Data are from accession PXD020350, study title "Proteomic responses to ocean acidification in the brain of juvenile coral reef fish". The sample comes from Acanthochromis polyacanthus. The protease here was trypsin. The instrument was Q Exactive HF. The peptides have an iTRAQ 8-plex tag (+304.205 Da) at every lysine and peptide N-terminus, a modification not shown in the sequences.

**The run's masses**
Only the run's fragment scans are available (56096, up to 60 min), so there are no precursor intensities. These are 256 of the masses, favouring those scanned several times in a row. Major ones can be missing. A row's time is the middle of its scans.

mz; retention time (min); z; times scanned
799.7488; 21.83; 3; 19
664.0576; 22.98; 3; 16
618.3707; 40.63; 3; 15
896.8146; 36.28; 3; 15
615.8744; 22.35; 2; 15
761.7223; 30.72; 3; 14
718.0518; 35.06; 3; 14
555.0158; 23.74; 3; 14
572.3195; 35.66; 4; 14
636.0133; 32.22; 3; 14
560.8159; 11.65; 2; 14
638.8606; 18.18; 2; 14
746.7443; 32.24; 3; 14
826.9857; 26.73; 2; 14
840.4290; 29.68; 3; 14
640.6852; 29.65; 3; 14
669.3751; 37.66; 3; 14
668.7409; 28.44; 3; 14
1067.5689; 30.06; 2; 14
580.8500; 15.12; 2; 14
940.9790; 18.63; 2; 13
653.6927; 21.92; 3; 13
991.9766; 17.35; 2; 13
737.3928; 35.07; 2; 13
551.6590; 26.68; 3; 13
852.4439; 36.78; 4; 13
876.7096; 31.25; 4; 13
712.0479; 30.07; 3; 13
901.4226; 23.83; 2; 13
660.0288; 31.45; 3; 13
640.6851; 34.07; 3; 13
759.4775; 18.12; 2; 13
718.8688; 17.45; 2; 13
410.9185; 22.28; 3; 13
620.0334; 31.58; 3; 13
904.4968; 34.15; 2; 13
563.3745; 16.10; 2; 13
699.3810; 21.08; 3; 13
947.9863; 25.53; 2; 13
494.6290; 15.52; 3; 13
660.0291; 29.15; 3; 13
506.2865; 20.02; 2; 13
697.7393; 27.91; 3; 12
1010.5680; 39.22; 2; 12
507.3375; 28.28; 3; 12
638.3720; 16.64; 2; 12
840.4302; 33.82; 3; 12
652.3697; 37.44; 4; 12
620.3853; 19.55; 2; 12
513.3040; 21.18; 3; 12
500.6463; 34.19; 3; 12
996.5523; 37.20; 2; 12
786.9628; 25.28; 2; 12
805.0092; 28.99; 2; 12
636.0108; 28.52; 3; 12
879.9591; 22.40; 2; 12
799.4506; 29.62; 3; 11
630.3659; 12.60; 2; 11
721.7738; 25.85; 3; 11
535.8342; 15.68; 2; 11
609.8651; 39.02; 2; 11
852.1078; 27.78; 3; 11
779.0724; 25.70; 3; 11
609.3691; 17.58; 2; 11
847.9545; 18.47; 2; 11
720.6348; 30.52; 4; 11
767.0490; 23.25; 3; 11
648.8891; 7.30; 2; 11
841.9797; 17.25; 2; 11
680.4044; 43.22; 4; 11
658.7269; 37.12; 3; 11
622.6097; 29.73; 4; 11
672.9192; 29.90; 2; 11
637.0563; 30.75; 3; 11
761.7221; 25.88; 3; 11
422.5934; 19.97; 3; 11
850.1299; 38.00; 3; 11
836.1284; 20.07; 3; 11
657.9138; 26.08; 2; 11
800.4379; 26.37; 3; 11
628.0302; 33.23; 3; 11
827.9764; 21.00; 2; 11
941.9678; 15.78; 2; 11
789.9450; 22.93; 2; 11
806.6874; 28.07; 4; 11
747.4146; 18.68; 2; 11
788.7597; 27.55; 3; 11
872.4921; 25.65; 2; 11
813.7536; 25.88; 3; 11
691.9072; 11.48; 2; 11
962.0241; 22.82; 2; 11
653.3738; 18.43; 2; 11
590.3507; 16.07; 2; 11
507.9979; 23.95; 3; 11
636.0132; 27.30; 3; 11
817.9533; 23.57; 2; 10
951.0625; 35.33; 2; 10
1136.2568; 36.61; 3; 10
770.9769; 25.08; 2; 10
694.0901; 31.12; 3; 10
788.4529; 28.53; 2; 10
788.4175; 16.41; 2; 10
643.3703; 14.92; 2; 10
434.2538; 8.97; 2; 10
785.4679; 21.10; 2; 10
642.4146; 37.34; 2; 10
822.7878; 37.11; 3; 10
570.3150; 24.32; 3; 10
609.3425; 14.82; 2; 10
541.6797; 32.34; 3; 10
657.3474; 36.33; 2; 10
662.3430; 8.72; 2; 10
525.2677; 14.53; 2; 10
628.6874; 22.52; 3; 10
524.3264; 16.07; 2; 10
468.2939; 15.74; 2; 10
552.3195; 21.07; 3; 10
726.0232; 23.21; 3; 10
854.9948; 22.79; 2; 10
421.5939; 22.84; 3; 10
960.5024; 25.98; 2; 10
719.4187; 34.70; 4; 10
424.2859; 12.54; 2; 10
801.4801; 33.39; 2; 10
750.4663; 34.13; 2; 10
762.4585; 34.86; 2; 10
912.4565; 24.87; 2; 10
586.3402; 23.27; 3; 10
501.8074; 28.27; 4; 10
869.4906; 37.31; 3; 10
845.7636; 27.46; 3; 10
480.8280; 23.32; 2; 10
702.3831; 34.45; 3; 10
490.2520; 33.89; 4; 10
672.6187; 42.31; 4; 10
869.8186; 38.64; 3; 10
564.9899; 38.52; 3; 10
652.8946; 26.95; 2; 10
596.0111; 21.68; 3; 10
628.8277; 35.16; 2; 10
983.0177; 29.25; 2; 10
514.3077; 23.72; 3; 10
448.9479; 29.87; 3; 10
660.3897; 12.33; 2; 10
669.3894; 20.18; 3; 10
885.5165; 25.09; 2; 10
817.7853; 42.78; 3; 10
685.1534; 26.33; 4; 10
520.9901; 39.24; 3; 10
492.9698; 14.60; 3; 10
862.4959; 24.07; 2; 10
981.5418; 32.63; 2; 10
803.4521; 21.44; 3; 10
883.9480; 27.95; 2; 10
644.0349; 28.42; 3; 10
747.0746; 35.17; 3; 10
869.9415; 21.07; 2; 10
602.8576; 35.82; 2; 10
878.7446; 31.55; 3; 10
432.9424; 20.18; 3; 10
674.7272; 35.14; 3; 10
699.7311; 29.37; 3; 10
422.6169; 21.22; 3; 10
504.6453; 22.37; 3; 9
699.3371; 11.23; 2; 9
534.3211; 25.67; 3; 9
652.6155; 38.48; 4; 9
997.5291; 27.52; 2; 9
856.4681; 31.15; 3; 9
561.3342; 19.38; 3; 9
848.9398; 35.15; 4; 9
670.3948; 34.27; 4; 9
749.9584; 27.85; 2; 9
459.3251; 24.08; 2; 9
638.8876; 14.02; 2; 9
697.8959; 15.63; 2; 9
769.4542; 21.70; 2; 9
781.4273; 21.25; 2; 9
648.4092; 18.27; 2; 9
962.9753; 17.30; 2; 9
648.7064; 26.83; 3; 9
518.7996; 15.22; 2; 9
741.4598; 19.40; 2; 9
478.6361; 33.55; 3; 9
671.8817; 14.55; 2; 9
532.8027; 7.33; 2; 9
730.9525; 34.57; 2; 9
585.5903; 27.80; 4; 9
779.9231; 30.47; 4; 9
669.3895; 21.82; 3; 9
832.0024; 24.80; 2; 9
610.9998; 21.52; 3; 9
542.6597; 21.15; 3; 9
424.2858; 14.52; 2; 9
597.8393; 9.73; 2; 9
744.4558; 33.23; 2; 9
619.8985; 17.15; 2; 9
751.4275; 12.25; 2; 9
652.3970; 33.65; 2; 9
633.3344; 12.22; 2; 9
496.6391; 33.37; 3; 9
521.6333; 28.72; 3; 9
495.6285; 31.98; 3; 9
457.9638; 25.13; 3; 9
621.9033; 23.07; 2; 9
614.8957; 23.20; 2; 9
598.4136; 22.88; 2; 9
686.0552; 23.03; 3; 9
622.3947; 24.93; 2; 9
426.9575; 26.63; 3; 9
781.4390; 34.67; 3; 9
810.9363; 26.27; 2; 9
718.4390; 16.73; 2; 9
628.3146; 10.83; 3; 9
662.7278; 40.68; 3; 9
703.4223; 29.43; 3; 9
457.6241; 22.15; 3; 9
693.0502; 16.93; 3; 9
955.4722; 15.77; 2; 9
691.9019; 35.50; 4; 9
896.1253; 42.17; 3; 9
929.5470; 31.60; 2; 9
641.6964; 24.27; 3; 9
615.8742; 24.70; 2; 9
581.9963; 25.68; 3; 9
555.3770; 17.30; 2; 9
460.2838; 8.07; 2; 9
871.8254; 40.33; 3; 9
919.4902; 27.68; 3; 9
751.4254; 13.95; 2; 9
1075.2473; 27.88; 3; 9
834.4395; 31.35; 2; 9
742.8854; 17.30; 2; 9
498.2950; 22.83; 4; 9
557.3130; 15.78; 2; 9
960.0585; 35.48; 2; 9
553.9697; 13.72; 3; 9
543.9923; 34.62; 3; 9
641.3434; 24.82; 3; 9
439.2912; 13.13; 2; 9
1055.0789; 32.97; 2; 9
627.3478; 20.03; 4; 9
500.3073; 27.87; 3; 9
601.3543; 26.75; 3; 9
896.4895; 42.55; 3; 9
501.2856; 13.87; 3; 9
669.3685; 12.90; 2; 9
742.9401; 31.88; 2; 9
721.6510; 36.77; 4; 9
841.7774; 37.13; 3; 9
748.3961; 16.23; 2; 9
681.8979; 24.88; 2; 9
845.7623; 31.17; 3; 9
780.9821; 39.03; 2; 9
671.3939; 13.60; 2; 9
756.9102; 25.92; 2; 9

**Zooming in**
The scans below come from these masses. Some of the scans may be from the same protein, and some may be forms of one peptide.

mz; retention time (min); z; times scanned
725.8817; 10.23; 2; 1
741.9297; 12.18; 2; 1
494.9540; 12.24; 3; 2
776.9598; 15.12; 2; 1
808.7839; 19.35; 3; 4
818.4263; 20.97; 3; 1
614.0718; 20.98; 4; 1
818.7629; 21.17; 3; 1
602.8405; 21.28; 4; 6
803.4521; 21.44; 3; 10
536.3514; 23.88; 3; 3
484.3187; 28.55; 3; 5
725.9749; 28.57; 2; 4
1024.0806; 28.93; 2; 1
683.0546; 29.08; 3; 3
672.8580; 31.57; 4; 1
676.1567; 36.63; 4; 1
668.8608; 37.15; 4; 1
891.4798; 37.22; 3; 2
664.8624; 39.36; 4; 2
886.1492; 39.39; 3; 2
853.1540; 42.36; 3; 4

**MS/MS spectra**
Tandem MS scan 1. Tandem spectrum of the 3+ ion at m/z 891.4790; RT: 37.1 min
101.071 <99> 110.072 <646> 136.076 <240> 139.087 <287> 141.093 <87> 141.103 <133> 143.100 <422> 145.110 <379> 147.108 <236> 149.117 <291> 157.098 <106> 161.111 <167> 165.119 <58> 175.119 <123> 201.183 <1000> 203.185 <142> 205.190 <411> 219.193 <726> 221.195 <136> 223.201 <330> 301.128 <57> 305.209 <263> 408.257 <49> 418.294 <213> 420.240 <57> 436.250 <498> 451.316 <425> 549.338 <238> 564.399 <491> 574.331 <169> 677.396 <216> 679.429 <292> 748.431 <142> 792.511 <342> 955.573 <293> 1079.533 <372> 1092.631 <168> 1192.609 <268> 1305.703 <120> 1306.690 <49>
ID: MLQASEDLLM(+15.99)QHYIDLK (confidence 0.99)
Assignments: y1+ = 451.316, y2+ = 564.399, y3+ = 679.429, y4+ = 792.511, y5+ = 955.573, y6+ = 1092.631, b1+ = 436.250, b2+ = 549.338, b3+ = 677.396, b4+ = 748.431, b7+ = 1079.533, b8+ = 1192.609, b9+ = 1305.703, a1+ = 408.257, internal HY = 301.128, imm. Q = 101.071, imm. H = 110.072, imm. Y = 136.076

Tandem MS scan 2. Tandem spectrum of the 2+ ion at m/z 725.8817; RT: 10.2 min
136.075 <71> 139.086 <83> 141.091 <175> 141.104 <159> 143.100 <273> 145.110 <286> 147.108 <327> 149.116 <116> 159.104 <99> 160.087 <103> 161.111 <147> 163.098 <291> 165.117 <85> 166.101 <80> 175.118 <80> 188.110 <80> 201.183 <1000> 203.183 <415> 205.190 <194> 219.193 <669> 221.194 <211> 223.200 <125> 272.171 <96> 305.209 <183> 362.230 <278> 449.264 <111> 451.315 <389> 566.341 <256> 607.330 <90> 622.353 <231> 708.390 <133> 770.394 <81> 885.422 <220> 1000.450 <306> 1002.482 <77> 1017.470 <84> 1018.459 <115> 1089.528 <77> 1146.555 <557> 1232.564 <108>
ID: GSGTYDDK (confidence 0.99)
Assignments: y1+ = 451.315, y2+ = 566.341, y7+ = 1089.528, b1+ = 362.230, b2+ = 449.264, b4+ = 607.330, b5+ = 770.394, b6+ = 885.422, b7+ = 1000.450, imm. Y = 136.075, tag ion = 305.209

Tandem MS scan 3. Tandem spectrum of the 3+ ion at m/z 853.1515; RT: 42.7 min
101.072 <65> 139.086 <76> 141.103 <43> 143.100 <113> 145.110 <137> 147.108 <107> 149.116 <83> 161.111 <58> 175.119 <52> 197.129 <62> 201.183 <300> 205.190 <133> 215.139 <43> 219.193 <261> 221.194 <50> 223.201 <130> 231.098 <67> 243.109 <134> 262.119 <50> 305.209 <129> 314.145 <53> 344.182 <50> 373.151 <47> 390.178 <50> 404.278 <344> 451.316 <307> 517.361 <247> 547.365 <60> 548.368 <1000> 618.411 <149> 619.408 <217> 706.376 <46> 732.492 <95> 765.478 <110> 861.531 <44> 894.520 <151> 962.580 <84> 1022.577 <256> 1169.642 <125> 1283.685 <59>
ID: VITFEQFNQALTELAPK (confidence 0.99)
Assignments: y1+ = 451.316, y2+ = 548.368, y3+ = 619.408, y4+ = 732.492, y5+ = 861.531, y6+ = 962.580, b1+ = 404.278, b2+ = 517.361, b3+ = 618.411, b4+ = 765.478, b5+ = 894.520, b6+ = 1022.577, b7+ = 1169.642, b8+ = 1283.685, internal IT-H2O = 197.129, internal IT = 215.139, internal TE = 231.098, internal NQ = 243.109, internal FN = 262.119, internal NQA = 314.145, internal LTE = 344.182, internal QFN = 390.178, imm. Q = 101.072, tag ion = 305.209

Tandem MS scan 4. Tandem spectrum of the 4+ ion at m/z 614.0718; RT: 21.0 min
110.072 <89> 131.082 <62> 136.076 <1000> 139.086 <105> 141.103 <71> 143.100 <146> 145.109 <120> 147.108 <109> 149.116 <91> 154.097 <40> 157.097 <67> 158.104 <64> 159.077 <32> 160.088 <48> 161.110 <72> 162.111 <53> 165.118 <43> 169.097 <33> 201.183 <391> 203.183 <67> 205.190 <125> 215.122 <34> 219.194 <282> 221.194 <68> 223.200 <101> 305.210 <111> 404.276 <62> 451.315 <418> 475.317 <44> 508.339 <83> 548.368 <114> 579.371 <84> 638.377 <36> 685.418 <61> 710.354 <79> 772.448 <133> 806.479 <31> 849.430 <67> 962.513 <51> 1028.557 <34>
ID: SGREDIPDTSGYVSAYK (confidence 0.90)
Assignments: y1+ = 451.315, y3+ = 685.418, y4+ = 772.448, b5+ = 849.430, b6+ = 962.513, b11++ = 710.354, imm. Y = 136.076, tag ion = 305.210

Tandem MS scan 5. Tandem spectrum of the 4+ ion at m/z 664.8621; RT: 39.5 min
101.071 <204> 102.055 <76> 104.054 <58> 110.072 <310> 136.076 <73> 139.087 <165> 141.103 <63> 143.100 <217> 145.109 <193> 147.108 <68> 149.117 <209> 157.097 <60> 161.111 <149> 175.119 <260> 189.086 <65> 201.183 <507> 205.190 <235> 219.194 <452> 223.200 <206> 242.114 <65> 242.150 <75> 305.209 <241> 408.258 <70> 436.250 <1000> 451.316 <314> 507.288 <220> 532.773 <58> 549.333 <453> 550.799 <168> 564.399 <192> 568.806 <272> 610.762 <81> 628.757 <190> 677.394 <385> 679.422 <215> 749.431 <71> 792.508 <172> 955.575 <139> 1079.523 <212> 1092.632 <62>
Relative to scan 1, the neutral mass is about 16.00 Da lighter. Recurring here: that scan's b3+, b7+, y1+, y2+, y3+, y4+, y5+ and y6+.
ID: MLQASEDLLMQHYIDLK (confidence 0.99)
Assignments: y1+ = 451.316, y2+ = 564.399, y3+ = 679.422, y4+ = 792.508, y5+ = 955.575, y6+ = 1092.632, b1+ = 436.250, b2+ = 549.333, b3+ = 677.394, b7+ = 1079.523, a1+ = 408.258, internal LQ = 242.150, imm. Q = 101.071, imm. E = 102.055, imm. M = 104.054, imm. H = 110.072, imm. Y = 136.076, tag ion = 305.209

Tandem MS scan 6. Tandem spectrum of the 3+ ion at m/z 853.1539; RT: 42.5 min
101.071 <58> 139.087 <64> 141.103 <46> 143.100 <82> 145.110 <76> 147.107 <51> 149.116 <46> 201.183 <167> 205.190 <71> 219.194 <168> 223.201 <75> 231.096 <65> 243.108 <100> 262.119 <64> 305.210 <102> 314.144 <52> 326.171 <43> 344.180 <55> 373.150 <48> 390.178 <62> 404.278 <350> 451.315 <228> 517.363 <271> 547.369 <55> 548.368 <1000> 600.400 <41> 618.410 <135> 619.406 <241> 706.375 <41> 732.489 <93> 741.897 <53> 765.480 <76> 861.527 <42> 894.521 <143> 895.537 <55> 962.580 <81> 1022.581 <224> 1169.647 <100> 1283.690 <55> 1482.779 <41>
The same precursor as scan 3 and at about the same time. Shared peaks include that scan's b7+, b8+, y1+, y2+, y3+, y4+, y5+ and y6+.
ID: VITFEQFNQALTELAPK (confidence 0.99)
Assignments: y1+ = 451.315, y2+ = 548.368, y3+ = 619.406, y4+ = 732.489, y5+ = 861.527, y6+ = 962.580, b1+ = 404.278, b2+ = 517.363, b3+ = 618.410, b4+ = 765.480, b5+ = 894.521, b6+ = 1022.581, b7+ = 1169.647, b8+ = 1283.690, b10+ = 1482.779, b3-H2O+ = 600.400, internal TE = 231.096, internal NQ = 243.108, internal FN = 262.119, internal NQA = 314.144, internal LTE-H2O = 326.171, internal LTE = 344.180, internal QFN = 390.178, imm. Q = 101.071, tag ion = 305.210

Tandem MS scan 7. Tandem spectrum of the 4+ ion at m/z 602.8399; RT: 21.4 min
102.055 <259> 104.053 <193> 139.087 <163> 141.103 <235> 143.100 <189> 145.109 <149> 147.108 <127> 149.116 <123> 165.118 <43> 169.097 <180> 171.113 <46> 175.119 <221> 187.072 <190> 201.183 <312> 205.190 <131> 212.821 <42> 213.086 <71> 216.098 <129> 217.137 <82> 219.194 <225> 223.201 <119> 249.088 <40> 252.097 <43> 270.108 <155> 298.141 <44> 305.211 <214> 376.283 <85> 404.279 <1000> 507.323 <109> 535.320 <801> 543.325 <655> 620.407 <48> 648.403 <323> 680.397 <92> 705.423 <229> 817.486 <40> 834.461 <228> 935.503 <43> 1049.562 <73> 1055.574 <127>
ID: VMLGETNPAESKPGTIR (confidence 0.99)
Assignments: y1+ = 175.119, y5+ = 543.325, y10++ = 680.397, b1+ = 404.279, b2+ = 535.320, b3+ = 648.403, b4+ = 705.423, b5+ = 834.461, b6+ = 935.503, b7+ = 1049.562, a1+ = 376.283, a2+ = 507.323, a3+ = 620.407, internal PA-CO = 141.103, internal PA = 169.097, internal LG = 171.113, internal GE = 187.072, internal TN = 216.098, internal PAE = 298.141, imm. E = 102.055, imm. M = 104.053, tag ion = 305.211

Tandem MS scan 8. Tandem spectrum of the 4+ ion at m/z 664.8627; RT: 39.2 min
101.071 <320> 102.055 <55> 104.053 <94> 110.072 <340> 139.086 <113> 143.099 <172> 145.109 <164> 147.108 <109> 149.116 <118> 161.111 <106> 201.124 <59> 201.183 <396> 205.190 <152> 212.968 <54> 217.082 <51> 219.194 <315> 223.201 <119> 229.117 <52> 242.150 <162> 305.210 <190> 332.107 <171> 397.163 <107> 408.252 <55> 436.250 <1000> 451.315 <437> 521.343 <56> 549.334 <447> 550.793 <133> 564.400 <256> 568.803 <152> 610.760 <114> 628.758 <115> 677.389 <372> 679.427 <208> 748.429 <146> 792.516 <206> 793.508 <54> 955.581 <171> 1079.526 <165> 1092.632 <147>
The same precursor as scan 5 and at about the same time. Shared peaks include scan 5's b3+, b7+, y1+, y2+, y3+, y4+, y5+ and y6+.
ID: MLQASEDLLMQHYIDLK (confidence 0.99)
Assignments: y1+ = 451.315, y2+ = 564.400, y3+ = 679.427, y4+ = 792.516, y5+ = 955.581, y6+ = 1092.632, b1+ = 436.250, b2+ = 549.334, b3+ = 677.389, b4+ = 748.429, b7+ = 1079.526, a1+ = 408.252, a2+ = 521.343, internal DL-CO = 201.124, internal SE = 217.082, internal DL = 229.117, internal LQ = 242.150, internal SED = 332.107, internal MQH = 397.163, imm. Q = 101.071, imm. E = 102.055, imm. M = 104.053, imm. H = 110.072, tag ion = 305.210

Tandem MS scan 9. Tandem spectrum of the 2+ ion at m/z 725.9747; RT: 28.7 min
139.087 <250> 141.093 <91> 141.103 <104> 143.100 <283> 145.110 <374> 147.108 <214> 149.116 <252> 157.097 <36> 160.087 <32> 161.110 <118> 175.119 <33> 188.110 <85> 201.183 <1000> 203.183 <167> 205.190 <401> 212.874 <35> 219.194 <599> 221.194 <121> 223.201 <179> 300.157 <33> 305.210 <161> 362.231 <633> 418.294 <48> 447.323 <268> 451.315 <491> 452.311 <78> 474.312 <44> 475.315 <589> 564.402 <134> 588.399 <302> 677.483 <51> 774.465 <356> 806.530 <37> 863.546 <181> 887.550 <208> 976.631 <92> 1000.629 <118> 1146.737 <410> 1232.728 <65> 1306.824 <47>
ID: GIIGEIIK (confidence 0.99)
Assignments: y1+ = 451.315, y2+ = 564.402, y3+ = 677.483, y4+ = 806.530, y5+ = 863.546, y6+ = 976.631, b1+ = 362.231, b2+ = 475.315, b3+ = 588.399, b5+ = 774.465, b6+ = 887.550, b7+ = 1000.629, a2+ = 447.323, tag ion = 305.210

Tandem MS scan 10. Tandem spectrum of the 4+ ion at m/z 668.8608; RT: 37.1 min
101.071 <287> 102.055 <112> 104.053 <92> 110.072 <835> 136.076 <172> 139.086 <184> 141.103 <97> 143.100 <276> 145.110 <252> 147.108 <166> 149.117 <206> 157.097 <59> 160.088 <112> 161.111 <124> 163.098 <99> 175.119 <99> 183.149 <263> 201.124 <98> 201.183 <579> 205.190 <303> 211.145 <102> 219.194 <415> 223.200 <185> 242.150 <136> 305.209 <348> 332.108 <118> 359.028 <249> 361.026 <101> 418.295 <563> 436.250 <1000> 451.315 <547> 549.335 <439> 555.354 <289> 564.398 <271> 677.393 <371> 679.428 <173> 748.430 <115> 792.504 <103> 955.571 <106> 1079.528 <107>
The same neutral mass as scan 1, in a different charge state and at about the same time. Shared peaks include scan 1's b3+, b4+, b7+, y1+, y2+, y3+, y4+ and y5+.
ID: MLQASEDLLM(+15.99)QHYIDLK (confidence 0.99)
Assignments: y1+ = 451.315, y2+ = 564.398, y3+ = 679.428, y4+ = 792.504, y5+ = 955.571, b1+ = 436.250, b2+ = 549.335, b3+ = 677.393, b4+ = 748.430, b7+ = 1079.528, internal LQ = 242.150, internal SED = 332.108, imm. Q = 101.071, imm. E = 102.055, imm. M = 104.053, imm. H = 110.072, imm. Y = 136.076, tag ion = 305.209

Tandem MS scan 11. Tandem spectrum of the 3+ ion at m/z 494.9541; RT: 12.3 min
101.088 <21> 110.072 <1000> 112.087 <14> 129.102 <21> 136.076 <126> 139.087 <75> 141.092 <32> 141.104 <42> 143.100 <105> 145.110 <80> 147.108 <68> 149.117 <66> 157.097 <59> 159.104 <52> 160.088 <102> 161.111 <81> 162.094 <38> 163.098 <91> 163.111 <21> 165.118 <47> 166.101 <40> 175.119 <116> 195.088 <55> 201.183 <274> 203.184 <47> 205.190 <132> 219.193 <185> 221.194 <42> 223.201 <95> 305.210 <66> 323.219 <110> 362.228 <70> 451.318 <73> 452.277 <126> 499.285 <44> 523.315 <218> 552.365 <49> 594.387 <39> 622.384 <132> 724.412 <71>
ID: FAVHGDTK (confidence 0.99)
Assignments: y1+ = 451.318, y2+ = 552.365, y4+ = 724.412, b1+ = 452.277, b2+ = 523.315, b3+ = 622.384, a3+ = 594.387, internal HG = 195.088, imm. H = 110.072, tag ion = 305.210

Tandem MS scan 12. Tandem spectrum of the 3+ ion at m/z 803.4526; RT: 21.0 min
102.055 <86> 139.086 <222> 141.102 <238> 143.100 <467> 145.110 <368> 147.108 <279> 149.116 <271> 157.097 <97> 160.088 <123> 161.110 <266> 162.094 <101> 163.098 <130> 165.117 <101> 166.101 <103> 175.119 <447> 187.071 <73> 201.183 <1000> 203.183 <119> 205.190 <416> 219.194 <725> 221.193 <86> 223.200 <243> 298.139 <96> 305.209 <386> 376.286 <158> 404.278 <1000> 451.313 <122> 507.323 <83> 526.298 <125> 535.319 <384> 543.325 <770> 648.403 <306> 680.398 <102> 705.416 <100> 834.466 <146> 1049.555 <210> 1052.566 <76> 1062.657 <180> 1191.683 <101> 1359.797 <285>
Same neutral mass as scan 7, at another charge and at about the same time. The peaks in common include scan 7's b2+, b3+, b4+, b5+, b7+, y1+, y5+ and y10++.
ID: VMLGETNPAESKPGTIR (confidence 0.99)
Assignments: y1+ = 175.119, y5+ = 543.325, y7+ = 1062.657, y8+ = 1191.683, y10+ = 1359.797, y10++ = 680.398, b1+ = 404.278, b2+ = 535.319, b3+ = 648.403, b4+ = 705.416, b5+ = 834.466, b7+ = 1049.555, y5-NH3+ = 526.298, b15-NH3++ = 1052.566, a1+ = 376.286, a2+ = 507.323, internal GE = 187.071, internal PAE = 298.139, imm. E = 102.055, tag ion = 305.209

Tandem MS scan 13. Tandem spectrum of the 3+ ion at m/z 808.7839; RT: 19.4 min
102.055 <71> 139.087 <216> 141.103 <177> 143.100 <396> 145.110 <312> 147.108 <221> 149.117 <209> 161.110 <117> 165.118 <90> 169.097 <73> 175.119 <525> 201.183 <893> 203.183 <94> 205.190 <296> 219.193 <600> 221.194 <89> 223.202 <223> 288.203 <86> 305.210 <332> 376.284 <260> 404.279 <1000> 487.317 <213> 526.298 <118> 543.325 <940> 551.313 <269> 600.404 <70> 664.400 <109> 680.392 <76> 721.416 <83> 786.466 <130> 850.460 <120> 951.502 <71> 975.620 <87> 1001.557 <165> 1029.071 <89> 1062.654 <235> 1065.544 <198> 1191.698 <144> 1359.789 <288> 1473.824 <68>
Against scan 12, this peptide measures about 15.99 Da heavier. Recurring here: scan 12's b1+, y1+, y5+, y7+, y8+, y10+ and y10++. Moved by the same mass: that scan's b2+ to 551.313, b3+ to 664.400, b4+ to 721.416, b5+ to 850.460, b7+ to 1065.544.
ID: VM(+15.99)LGETNPAESKPGTIR (confidence 0.99)
Assignments: y1+ = 175.119, y2+ = 288.203, y5+ = 543.325, y6+ = 975.620, y7+ = 1062.654, y8+ = 1191.698, y10+ = 1359.789, y10++ = 680.392, y11+ = 1473.824, b1+ = 404.279, b2+ = 551.313, b3+ = 664.400, b4+ = 721.416, b5+ = 850.460, b6+ = 951.502, b7+ = 1065.544, y5-NH3+ = 526.298, b2-CH4SO+ = 487.317, b3-CH4SO+ = 600.404, b5-CH4SO+ = 786.466, b7-CH4SO+ = 1001.557, a1+ = 376.284, internal PA-CO = 141.103, internal PA = 169.097, imm. E = 102.055, tag ion = 305.210

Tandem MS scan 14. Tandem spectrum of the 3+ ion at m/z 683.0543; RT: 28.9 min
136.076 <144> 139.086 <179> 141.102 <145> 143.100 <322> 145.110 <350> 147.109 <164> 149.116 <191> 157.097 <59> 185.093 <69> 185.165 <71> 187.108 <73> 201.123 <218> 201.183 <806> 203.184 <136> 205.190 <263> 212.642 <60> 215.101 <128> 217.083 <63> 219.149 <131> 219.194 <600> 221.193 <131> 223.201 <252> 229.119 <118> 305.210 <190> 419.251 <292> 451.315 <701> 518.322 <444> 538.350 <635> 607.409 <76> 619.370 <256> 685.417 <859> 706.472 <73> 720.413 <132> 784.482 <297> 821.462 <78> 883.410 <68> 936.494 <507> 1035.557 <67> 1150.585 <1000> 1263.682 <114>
ID: NVTTTDVDIVFSK (confidence 0.99)
Assignments: y1+ = 451.315, y2+ = 538.350, y3+ = 685.417, y4+ = 784.482, b1+ = 419.251, b2+ = 518.322, b3+ = 619.370, b4+ = 720.413, b5+ = 821.462, b6+ = 936.494, b7+ = 1035.557, b8+ = 1150.585, b9+ = 1263.682, internal DV-CO = 187.108, internal VT = 201.123, internal DV = 215.101, internal TD = 217.083, internal DI = 229.119, tag ion = 305.210

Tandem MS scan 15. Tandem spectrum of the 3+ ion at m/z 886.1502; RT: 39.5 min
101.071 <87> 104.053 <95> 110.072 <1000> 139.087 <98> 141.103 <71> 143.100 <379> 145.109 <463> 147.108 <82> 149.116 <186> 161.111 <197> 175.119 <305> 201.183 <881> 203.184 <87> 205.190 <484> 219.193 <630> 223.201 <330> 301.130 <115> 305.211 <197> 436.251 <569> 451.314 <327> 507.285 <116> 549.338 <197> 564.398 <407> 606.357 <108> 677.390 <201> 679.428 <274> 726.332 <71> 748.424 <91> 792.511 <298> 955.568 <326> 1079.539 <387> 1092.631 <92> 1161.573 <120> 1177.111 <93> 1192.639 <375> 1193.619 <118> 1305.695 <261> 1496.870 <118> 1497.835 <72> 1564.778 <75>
The same neutral mass as scan 8, in a different charge state and at about the same time. The peaks in common include that scan's b4+, b7+, y1+, y2+, y3+, y4+, y5+ and y6+.
ID: MLQASEDLLMQHYIDLK (confidence 0.99)
Assignments: y1+ = 451.314, y2+ = 564.398, y3+ = 679.428, y4+ = 792.511, y5+ = 955.568, y6+ = 1092.631, b1+ = 436.251, b2+ = 549.338, b3+ = 677.390, b4+ = 748.424, b7+ = 1079.539, b8+ = 1192.639, b9+ = 1305.695, b11+ = 1564.778, internal HY = 301.130, imm. Q = 101.071, imm. M = 104.053, imm. H = 110.072, tag ion = 305.211

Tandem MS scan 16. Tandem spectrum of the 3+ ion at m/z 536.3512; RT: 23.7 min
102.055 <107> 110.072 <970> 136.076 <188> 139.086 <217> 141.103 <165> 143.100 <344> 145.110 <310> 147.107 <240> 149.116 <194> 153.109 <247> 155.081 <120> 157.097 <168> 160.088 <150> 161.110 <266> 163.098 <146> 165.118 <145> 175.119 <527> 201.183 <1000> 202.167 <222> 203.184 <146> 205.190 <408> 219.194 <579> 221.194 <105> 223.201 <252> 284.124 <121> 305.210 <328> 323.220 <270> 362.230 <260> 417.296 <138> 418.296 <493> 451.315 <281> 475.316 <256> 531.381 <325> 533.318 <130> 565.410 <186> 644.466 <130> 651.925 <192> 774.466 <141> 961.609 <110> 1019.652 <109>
Relative to scan 9, the neutral mass is about 156.10 Da heavier. Recurring here: that scan's b1+, b2+ and b5+. Shifted by that mass: that scan's y5+ to 1019.652 (y6+ here).
ID: GIIGEIIKR (confidence 0.90)
Assignments: y1+ = 175.119, y4++ = 417.296, y6+ = 1019.652, b1+ = 362.230, b2+ = 475.316, b5+ = 774.466, imm. E = 102.055, tag ion = 305.210

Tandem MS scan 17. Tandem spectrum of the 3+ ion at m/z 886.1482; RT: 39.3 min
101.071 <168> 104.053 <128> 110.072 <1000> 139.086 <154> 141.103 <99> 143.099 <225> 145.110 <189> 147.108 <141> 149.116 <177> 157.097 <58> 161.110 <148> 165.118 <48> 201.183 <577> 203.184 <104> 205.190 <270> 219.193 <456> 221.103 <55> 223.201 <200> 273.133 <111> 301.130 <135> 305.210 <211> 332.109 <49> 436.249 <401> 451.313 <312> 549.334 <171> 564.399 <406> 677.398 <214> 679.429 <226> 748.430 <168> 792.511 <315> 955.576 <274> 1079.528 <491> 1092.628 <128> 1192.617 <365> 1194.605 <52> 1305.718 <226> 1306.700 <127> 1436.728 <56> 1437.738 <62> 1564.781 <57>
The same neutral mass as scan 8, in a different charge state and at about the same time. Shared peaks include that scan's b4+, b7+, y1+, y2+, y3+, y4+, y5+ and y6+.
ID: MLQASEDLLMQHYIDLK (confidence 0.99)
Assignments: y1+ = 451.313, y2+ = 564.399, y3+ = 679.429, y4+ = 792.511, y5+ = 955.576, y6+ = 1092.628, b1+ = 436.249, b2+ = 549.334, b3+ = 677.398, b4+ = 748.430, b7+ = 1079.528, b8+ = 1192.617, b9+ = 1305.718, b10+ = 1436.728, b11+ = 1564.781, internal HY-CO = 273.133, internal HY = 301.130, internal SED = 332.109, imm. Q = 101.071, imm. M = 104.053, imm. H = 110.072, tag ion = 305.210, b10+ isotope = 1437.738

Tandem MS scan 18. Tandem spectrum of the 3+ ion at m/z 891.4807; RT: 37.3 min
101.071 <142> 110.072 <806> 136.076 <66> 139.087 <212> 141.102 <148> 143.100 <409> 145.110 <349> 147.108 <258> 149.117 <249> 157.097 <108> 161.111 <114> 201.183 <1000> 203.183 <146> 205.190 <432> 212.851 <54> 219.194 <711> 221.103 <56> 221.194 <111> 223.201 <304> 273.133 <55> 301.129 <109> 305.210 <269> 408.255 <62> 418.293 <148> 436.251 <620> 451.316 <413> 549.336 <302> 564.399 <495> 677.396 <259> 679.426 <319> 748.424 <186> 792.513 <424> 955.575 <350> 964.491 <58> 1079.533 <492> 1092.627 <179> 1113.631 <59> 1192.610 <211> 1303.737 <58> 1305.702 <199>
The same precursor as scan 1 and at about the same time. The peaks in common include scan 1's b8+, b9+, y1+, y2+, y3+, y4+, y5+ and y6+.
ID: MLQASEDLLM(+15.99)QHYIDLK (confidence 0.99)
Assignments: y1+ = 451.316, y2+ = 564.399, y3+ = 679.426, y4+ = 792.513, y5+ = 955.575, y6+ = 1092.627, b1+ = 436.251, b2+ = 549.336, b3+ = 677.396, b4+ = 748.424, b6+ = 964.491, b7+ = 1079.533, b8+ = 1192.610, b9+ = 1305.702, a1+ = 408.255, internal HY-CO = 273.133, internal HY = 301.129, imm. Q = 101.071, imm. H = 110.072, imm. Y = 136.076, tag ion = 305.210

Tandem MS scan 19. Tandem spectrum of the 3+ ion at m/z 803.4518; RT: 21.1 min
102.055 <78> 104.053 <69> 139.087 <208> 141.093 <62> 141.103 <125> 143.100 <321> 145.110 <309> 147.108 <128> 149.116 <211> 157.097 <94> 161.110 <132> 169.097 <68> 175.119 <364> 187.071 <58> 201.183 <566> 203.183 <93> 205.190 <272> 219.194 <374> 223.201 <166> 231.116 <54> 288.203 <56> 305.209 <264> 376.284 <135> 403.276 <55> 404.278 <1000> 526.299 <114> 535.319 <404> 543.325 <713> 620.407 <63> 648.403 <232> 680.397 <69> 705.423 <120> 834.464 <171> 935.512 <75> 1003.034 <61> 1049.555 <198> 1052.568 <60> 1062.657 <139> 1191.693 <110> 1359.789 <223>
Same precursor as scan 12 and at about the same time. The peaks in common include that scan's b5+, b7+, y1+, y5+, y7+, y8+, y10+ and y10++.
ID: VMLGETNPAESKPGTIR (confidence 0.99)
Assignments: y1+ = 175.119, y2+ = 288.203, y5+ = 543.325, y7+ = 1062.657, y8+ = 1191.693, y10+ = 1359.789, y10++ = 680.397, y16++ = 1003.034, b1+ = 404.278, b2+ = 535.319, b3+ = 648.403, b4+ = 705.423, b5+ = 834.464, b6+ = 935.512, b7+ = 1049.555, y5-NH3+ = 526.299, b15-NH3++ = 1052.568, a1+ = 376.284, a3+ = 620.407, internal PA-CO = 141.103, internal PA = 169.097, internal GE = 187.071, imm. E = 102.055, imm. M = 104.053, tag ion = 305.209

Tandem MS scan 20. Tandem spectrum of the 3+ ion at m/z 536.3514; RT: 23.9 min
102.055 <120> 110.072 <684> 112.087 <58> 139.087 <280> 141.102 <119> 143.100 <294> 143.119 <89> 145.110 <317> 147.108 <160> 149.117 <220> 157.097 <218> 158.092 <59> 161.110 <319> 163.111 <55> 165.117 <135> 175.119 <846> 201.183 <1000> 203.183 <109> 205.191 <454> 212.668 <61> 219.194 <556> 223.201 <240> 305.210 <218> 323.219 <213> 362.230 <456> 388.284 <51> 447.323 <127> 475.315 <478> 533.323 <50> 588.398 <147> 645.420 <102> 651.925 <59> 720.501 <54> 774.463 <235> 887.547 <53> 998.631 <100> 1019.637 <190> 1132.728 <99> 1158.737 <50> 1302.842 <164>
The same precursor as scan 16 and at about the same time. Shared peaks include that scan's b1+, b2+, b5+, y1+ and y6+.
ID: GIIGEIIKR (confidence 0.99)
Assignments: y1+ = 175.119, y3+ = 720.501, y6+ = 1019.637, y7+ = 1132.728, b1+ = 362.230, b2+ = 475.315, b3+ = 588.398, b4+ = 645.420, b5+ = 774.463, b6+ = 887.547, y1-NH3+ = 158.092, a2+ = 447.323, imm. E = 102.055, imm. R-NH3 = 112.087, tag ion = 305.210

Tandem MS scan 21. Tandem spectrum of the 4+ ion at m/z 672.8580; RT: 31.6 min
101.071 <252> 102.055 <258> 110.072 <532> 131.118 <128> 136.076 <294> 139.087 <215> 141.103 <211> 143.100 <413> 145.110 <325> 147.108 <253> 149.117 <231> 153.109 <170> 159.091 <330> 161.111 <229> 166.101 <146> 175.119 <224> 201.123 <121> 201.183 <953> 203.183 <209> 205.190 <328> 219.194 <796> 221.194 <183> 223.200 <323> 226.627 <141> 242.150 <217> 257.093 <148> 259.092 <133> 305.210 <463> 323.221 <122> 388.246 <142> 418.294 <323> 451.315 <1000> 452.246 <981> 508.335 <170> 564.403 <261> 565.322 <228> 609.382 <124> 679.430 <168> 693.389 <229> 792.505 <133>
Compared with scan 18, this peptide measures about 15.98 Da heavier. Shared peaks include scan 18's y1+, y2+, y3+ and y4+. Moved by the same mass: scan 18's b1+ to 452.246, b2+ to 565.322, b3+ to 693.389.
ID: M(+15.99)LQASEDLLM(+15.99)QHYIDLK (confidence 0.90)
Assignments: y1+ = 451.315, y2+ = 564.403, y3+ = 679.430, y4+ = 792.505, b1+ = 452.246, b2+ = 565.322, b3+ = 693.389, y4-NH3++ = 388.246, imm. Q = 101.071, imm. E = 102.055, imm. H = 110.072, imm. Y = 136.076, tag ion = 305.210

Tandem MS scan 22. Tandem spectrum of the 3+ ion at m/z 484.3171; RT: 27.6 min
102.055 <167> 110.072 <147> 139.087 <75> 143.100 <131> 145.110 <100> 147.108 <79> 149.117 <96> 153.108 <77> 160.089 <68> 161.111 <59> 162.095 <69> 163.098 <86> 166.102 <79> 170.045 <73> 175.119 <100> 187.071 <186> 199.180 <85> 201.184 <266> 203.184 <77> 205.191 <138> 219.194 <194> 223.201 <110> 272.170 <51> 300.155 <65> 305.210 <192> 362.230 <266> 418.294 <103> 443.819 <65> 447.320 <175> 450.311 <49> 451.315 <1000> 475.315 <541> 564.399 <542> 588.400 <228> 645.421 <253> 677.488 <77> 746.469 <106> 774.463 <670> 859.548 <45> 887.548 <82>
The same neutral mass as scan 9, in a different charge state. The peaks in common include that scan's b1+, b2+, b3+, b5+, b6+, y1+, y2+ and y3+.
ID: GIIGEIIK (confidence 0.99)
Assignments: y1+ = 451.315, y2+ = 564.399, y3+ = 677.488, b1+ = 362.230, b2+ = 475.315, b3+ = 588.400, b4+ = 645.421, b5+ = 774.463, b6+ = 887.548, a2+ = 447.320, a5+ = 746.469, a6+ = 859.548, internal GE = 187.071, internal IGE = 300.155, imm. E = 102.055, tag ion = 305.210

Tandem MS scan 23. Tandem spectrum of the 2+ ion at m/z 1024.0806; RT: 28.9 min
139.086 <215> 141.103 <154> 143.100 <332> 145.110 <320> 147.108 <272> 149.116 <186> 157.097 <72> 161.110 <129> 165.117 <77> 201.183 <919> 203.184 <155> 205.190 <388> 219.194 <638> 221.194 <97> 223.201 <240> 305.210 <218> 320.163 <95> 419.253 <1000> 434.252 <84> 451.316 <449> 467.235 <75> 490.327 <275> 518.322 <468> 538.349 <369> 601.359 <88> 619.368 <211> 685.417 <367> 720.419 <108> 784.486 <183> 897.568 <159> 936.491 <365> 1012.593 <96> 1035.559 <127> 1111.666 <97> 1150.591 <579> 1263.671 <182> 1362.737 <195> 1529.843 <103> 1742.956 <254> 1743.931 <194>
The same neutral mass as scan 14, in a different charge state and at about the same time. Recurring here: scan 14's b6+, b7+, b8+, b9+, y1+, y2+, y3+ and y4+.
ID: NVTTTDVDIVFSK (confidence 0.99)
Assignments: y1+ = 451.316, y2+ = 538.349, y3+ = 685.417, y4+ = 784.486, y5+ = 897.568, y6+ = 1012.593, y7+ = 1111.666, y11+ = 1529.843, b1+ = 419.253, b2+ = 518.322, b3+ = 619.368, b4+ = 720.419, b6+ = 936.491, b7+ = 1035.559, b8+ = 1150.591, b9+ = 1263.671, b10+ = 1362.737, b3-H2O+ = 601.359, a2+ = 490.327, tag ion = 305.210

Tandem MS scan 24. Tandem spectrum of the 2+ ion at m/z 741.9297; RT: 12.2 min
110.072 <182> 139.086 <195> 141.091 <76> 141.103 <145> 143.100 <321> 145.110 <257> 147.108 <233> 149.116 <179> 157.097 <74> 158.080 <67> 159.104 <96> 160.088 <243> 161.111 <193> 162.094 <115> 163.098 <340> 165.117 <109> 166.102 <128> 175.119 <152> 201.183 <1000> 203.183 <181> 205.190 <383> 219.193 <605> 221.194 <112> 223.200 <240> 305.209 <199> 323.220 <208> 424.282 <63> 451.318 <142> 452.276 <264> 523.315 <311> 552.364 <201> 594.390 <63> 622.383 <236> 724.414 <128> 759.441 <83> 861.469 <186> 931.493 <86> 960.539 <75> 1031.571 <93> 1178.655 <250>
Same neutral mass as scan 11, at another charge and at about the same time. The peaks in common include scan 11's b1+, b2+, b3+, y1+, y2+ and y4+.
ID: FAVHGDTK (confidence 0.99)
Assignments: y1+ = 451.318, y2+ = 552.364, y4+ = 724.414, y5+ = 861.469, y6+ = 960.539, y7+ = 1031.571, b1+ = 452.276, b2+ = 523.315, b3+ = 622.383, b4+ = 759.441, b6+ = 931.493, a1+ = 424.282, a3+ = 594.390, imm. H = 110.072, tag ion = 305.209

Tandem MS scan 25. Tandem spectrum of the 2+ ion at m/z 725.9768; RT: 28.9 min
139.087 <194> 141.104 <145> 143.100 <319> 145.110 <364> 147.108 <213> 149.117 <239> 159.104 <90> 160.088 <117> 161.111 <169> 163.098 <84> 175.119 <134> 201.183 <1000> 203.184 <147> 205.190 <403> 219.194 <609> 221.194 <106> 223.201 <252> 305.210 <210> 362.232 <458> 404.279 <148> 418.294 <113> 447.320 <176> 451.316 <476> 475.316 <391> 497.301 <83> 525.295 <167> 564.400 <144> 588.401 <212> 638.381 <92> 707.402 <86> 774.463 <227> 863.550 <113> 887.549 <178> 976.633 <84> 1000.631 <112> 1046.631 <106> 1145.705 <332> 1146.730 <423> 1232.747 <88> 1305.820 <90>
Same precursor as scan 9 and at about the same time. Shared peaks include scan 9's b3+, b5+, b6+, b7+, y1+, y2+, y5+ and y6+.
ID: GIIGEIIK (confidence 0.99)
Assignments: y1+ = 451.316, y2+ = 564.400, y5+ = 863.550, y6+ = 976.633, b1+ = 362.232, b2+ = 475.316, b3+ = 588.401, b5+ = 774.463, b6+ = 887.549, b7+ = 1000.631, a2+ = 447.320, tag ion = 305.210

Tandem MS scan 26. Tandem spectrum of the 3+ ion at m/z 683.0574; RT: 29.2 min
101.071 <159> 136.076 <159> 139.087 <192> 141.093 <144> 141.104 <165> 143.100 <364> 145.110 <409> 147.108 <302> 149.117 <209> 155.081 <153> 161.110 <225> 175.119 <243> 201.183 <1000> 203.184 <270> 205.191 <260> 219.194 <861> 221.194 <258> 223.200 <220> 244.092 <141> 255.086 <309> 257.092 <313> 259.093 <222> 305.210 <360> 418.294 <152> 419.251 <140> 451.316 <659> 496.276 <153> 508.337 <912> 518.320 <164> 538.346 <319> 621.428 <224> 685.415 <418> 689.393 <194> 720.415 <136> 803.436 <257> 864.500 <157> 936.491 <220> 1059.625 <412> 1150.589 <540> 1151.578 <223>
The same neutral mass as scan 23, at another charge and at about the same time. The peaks in common include scan 23's b1+, b2+, b4+, b6+, b8+, y1+, y2+ and y3+.
ID: NVTTTDVDIVFSK (confidence 0.99)
Assignments: y1+ = 451.316, y2+ = 538.346, y3+ = 685.415, b1+ = 419.251, b2+ = 518.320, b4+ = 720.415, b6+ = 936.491, b8+ = 1150.589, tag ion = 305.210

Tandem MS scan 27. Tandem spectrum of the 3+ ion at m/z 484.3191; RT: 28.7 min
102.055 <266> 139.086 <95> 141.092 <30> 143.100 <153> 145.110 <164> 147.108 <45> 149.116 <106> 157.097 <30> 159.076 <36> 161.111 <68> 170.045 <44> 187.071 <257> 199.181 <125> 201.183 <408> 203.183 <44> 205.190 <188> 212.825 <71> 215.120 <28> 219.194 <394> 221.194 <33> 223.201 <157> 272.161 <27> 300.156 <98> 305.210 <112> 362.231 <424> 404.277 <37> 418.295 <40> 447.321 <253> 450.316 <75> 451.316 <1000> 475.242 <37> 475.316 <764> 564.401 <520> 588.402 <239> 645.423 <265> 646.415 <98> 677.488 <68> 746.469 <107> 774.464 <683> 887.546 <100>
Same neutral mass as scan 9, at another charge and at about the same time. Shared peaks include scan 9's b1+, b2+, b3+, b5+, b6+, y1+, y2+ and y3+.
ID: GIIGEIIK (confidence 0.99)
Assignments: y1+ = 451.316, y2+ = 564.401, y3+ = 677.488, b1+ = 362.231, b2+ = 475.316, b3+ = 588.402, b4+ = 645.423, b5+ = 774.464, b6+ = 887.546, a2+ = 447.321, a5+ = 746.469, internal GE-CO = 159.076, internal GE = 187.071, internal IGE = 300.156, imm. E = 102.055, tag ion = 305.210

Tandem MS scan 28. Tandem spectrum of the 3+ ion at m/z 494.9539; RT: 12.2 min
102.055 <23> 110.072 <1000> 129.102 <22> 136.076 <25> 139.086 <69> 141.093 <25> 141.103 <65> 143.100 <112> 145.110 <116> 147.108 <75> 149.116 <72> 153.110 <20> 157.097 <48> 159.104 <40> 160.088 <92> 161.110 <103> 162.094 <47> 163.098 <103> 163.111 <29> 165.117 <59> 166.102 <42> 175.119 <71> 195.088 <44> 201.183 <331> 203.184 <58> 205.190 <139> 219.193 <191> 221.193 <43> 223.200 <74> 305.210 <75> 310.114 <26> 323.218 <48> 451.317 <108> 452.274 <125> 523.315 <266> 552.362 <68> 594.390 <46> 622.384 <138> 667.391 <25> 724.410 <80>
Same precursor as scan 11 and at about the same time. Shared peaks include that scan's b1+, b2+, b3+, y1+, y2+ and y4+.
ID: FAVHGDTK (confidence 0.99)
Assignments: y1+ = 451.317, y2+ = 552.362, y3+ = 667.391, y4+ = 724.410, b1+ = 452.274, b2+ = 523.315, b3+ = 622.384, a3+ = 594.390, internal HG = 195.088, internal HGD = 310.114, imm. H = 110.072, tag ion = 305.210

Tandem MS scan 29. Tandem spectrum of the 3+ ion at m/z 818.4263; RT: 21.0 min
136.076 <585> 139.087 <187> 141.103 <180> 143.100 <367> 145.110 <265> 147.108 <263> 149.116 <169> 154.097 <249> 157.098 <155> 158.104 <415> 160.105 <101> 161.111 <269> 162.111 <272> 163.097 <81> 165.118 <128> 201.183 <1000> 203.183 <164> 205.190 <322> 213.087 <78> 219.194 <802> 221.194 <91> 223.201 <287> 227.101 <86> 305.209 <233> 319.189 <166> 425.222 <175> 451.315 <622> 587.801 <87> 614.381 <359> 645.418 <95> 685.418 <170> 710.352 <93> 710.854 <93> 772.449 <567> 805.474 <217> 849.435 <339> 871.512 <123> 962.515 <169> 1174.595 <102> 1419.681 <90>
The same neutral mass as scan 4, in a different charge state and at about the same time. The peaks in common include that scan's b5+, b6+, b11++, y1+, y3+ and y4+.
ID: SGREDIPDTSGYVSAYK (confidence 0.99)
Assignments: y1+ = 451.315, y2+ = 614.381, y3+ = 685.418, y4+ = 772.449, y5+ = 871.512, b5+ = 849.435, b5++ = 425.222, b6+ = 962.515, b8+ = 1174.595, b8++ = 587.801, b11+ = 1419.681, b11++ = 710.352, imm. Y = 136.076, tag ion = 305.209, b11++ isotope = 710.854

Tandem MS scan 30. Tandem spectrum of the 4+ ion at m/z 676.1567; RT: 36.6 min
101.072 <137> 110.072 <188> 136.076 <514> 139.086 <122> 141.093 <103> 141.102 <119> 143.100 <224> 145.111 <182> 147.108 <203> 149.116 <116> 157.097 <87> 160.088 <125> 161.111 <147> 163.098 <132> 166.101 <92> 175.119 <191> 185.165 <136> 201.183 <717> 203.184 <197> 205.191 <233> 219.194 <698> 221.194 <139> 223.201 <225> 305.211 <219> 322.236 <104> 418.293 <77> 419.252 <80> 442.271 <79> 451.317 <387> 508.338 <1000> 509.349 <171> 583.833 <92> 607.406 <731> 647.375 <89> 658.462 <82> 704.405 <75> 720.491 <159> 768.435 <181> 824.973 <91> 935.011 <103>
ID: NKDEALQQLYGLIVGK (confidence 0.99)
Assignments: y1+ = 451.317, y2+ = 508.338, y3+ = 607.406, y4+ = 720.491, b1+ = 419.252, b5++ = 583.833, b7++ = 704.405, b8++ = 768.435, b9++ = 824.973, b11++ = 935.011, imm. Q = 101.072, imm. Y = 136.076, tag ion = 305.211

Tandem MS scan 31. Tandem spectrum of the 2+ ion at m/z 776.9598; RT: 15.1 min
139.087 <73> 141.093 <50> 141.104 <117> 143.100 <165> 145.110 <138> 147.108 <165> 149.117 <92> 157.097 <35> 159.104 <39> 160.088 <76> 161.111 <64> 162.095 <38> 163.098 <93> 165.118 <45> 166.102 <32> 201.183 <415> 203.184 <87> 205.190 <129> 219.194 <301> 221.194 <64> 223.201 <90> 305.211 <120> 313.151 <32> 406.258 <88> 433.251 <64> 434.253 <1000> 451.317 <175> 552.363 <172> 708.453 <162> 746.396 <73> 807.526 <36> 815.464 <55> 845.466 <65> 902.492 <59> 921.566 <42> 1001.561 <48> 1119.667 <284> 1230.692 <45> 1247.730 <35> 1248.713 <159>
ID: EPTNVGVTK (confidence 0.99)
Assignments: y1+ = 451.317, y2+ = 552.363, y4+ = 708.453, y5+ = 807.526, y6+ = 921.566, y8+ = 1119.667, b1+ = 434.253, b4+ = 746.396, b5+ = 845.466, b6+ = 902.492, b7+ = 1001.561, a1+ = 406.258, internal VG = 157.097, internal PTN = 313.151, tag ion = 305.211

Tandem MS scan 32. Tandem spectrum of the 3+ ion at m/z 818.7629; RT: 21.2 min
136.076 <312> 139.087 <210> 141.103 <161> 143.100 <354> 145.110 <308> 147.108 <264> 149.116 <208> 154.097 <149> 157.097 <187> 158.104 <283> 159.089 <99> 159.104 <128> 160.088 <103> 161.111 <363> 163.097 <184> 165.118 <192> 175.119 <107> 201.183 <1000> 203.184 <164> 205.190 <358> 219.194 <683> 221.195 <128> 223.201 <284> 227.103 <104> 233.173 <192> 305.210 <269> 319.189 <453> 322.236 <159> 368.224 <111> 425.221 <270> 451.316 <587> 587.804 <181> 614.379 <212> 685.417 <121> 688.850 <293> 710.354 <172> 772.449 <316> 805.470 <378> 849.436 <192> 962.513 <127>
ID: SGREDIPDTSGYVSAYK selected as M+1 (confidence 0.99)
Assignments: y1+ = 451.316, y2+ = 614.379, y3+ = 685.417, y4+ = 772.449, b5+ = 849.436, b5++ = 425.221, b6+ = 962.513, b8++ = 587.804, b11++ = 710.354, y10-H2O++ = 688.850, imm. Y = 136.076, tag ion = 305.210

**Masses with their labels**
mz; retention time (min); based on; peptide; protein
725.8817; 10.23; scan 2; GSGTYDDK; Tubulin polymerization-promoting protein family member 2 (A0A3Q1F4A0)
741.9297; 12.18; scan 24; FAVHGDTK; Tubulin polymerization-promoting protein family member 2 (A0A3Q1F4A0)
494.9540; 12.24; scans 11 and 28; FAVHGDTK; Tubulin polymerization-promoting protein family member 2 (A0A3Q1F4A0)
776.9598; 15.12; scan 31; EPTNVGVTK; Tubulin polymerization-promoting protein family member 2 (A0A3Q1F4A0)
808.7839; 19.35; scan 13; VM(+15.99)LGETNPAESKPGTIR; Nucleoside diphosphate kinase (A0A3Q1GBI6)
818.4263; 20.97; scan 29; SGREDIPDTSGYVSAYK; Tubulin polymerization-promoting protein family member 2 (A0A3Q1F4A0)
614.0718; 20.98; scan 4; SGREDIPDTSGYVSAYK; Tubulin polymerization-promoting protein family member 2 (A0A3Q1F4A0)
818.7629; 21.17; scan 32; SGREDIPDTSGYVSAYK selected as M+1; Tubulin polymerization-promoting protein family member 2 (A0A3Q1F4A0)
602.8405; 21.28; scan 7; VMLGETNPAESKPGTIR; Nucleoside diphosphate kinase (A0A3Q1GBI6)
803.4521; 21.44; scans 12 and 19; VMLGETNPAESKPGTIR; Nucleoside diphosphate kinase (A0A3Q1GBI6)
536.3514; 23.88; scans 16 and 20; GIIGEIIKR; Nucleoside diphosphate kinase (A0A3Q1GBI6)
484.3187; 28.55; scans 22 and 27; GIIGEIIK; Nucleoside diphosphate kinase (A0A3Q1GBI6)
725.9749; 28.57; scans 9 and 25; GIIGEIIK; Nucleoside diphosphate kinase (A0A3Q1GBI6)
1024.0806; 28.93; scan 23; NVTTTDVDIVFSK; Tubulin polymerization-promoting protein family member 2 (A0A3Q1F4A0)
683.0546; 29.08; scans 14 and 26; NVTTTDVDIVFSK; Tubulin polymerization-promoting protein family member 2 (A0A3Q1F4A0)
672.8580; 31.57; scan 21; M(+15.99)LQASEDLLM(+15.99)QHYIDLK; Nucleoside diphosphate kinase (A0A3Q1GBI6)
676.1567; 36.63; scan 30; NKDEALQQLYGLIVGK; Tubulin polymerization-promoting protein family member 2 (A0A3Q1F4A0)
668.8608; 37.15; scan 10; MLQASEDLLM(+15.99)QHYIDLK; Nucleoside diphosphate kinase (A0A3Q1GBI6)
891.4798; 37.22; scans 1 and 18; MLQASEDLLM(+15.99)QHYIDLK; Nucleoside diphosphate kinase (A0A3Q1GBI6)
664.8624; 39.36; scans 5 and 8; MLQASEDLLMQHYIDLK; Nucleoside diphosphate kinase (A0A3Q1GBI6)
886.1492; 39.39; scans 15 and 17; MLQASEDLLMQHYIDLK; Nucleoside diphosphate kinase (A0A3Q1GBI6)
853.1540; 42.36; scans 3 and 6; VITFEQFNQALTELAPK; Tubulin polymerization-promoting protein family member 2 (A0A3Q1F4A0)

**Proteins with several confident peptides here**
- Scans 1, 5, 7, 8, 9, 10, 12, 13, 15, 16, 17, 18, 19, 20, 21, 22, 25 and 27: 4 peptides of Nucleoside diphosphate kinase (A0A3Q1GBI6). These scans cover residues 20-28, 41-57 and 90-106 of its 140 residues.
- Scans 2, 3, 4, 6, 11, 14, 23, 24, 26, 28, 29, 30, 31 and 32: 7 peptides of Tubulin polymerization-promoting protein family member 2 (A0A3Q1F4A0). These scans cover residues 18-25, 50-62, 70-86, 92-116 and 150-174 of its 178 residues.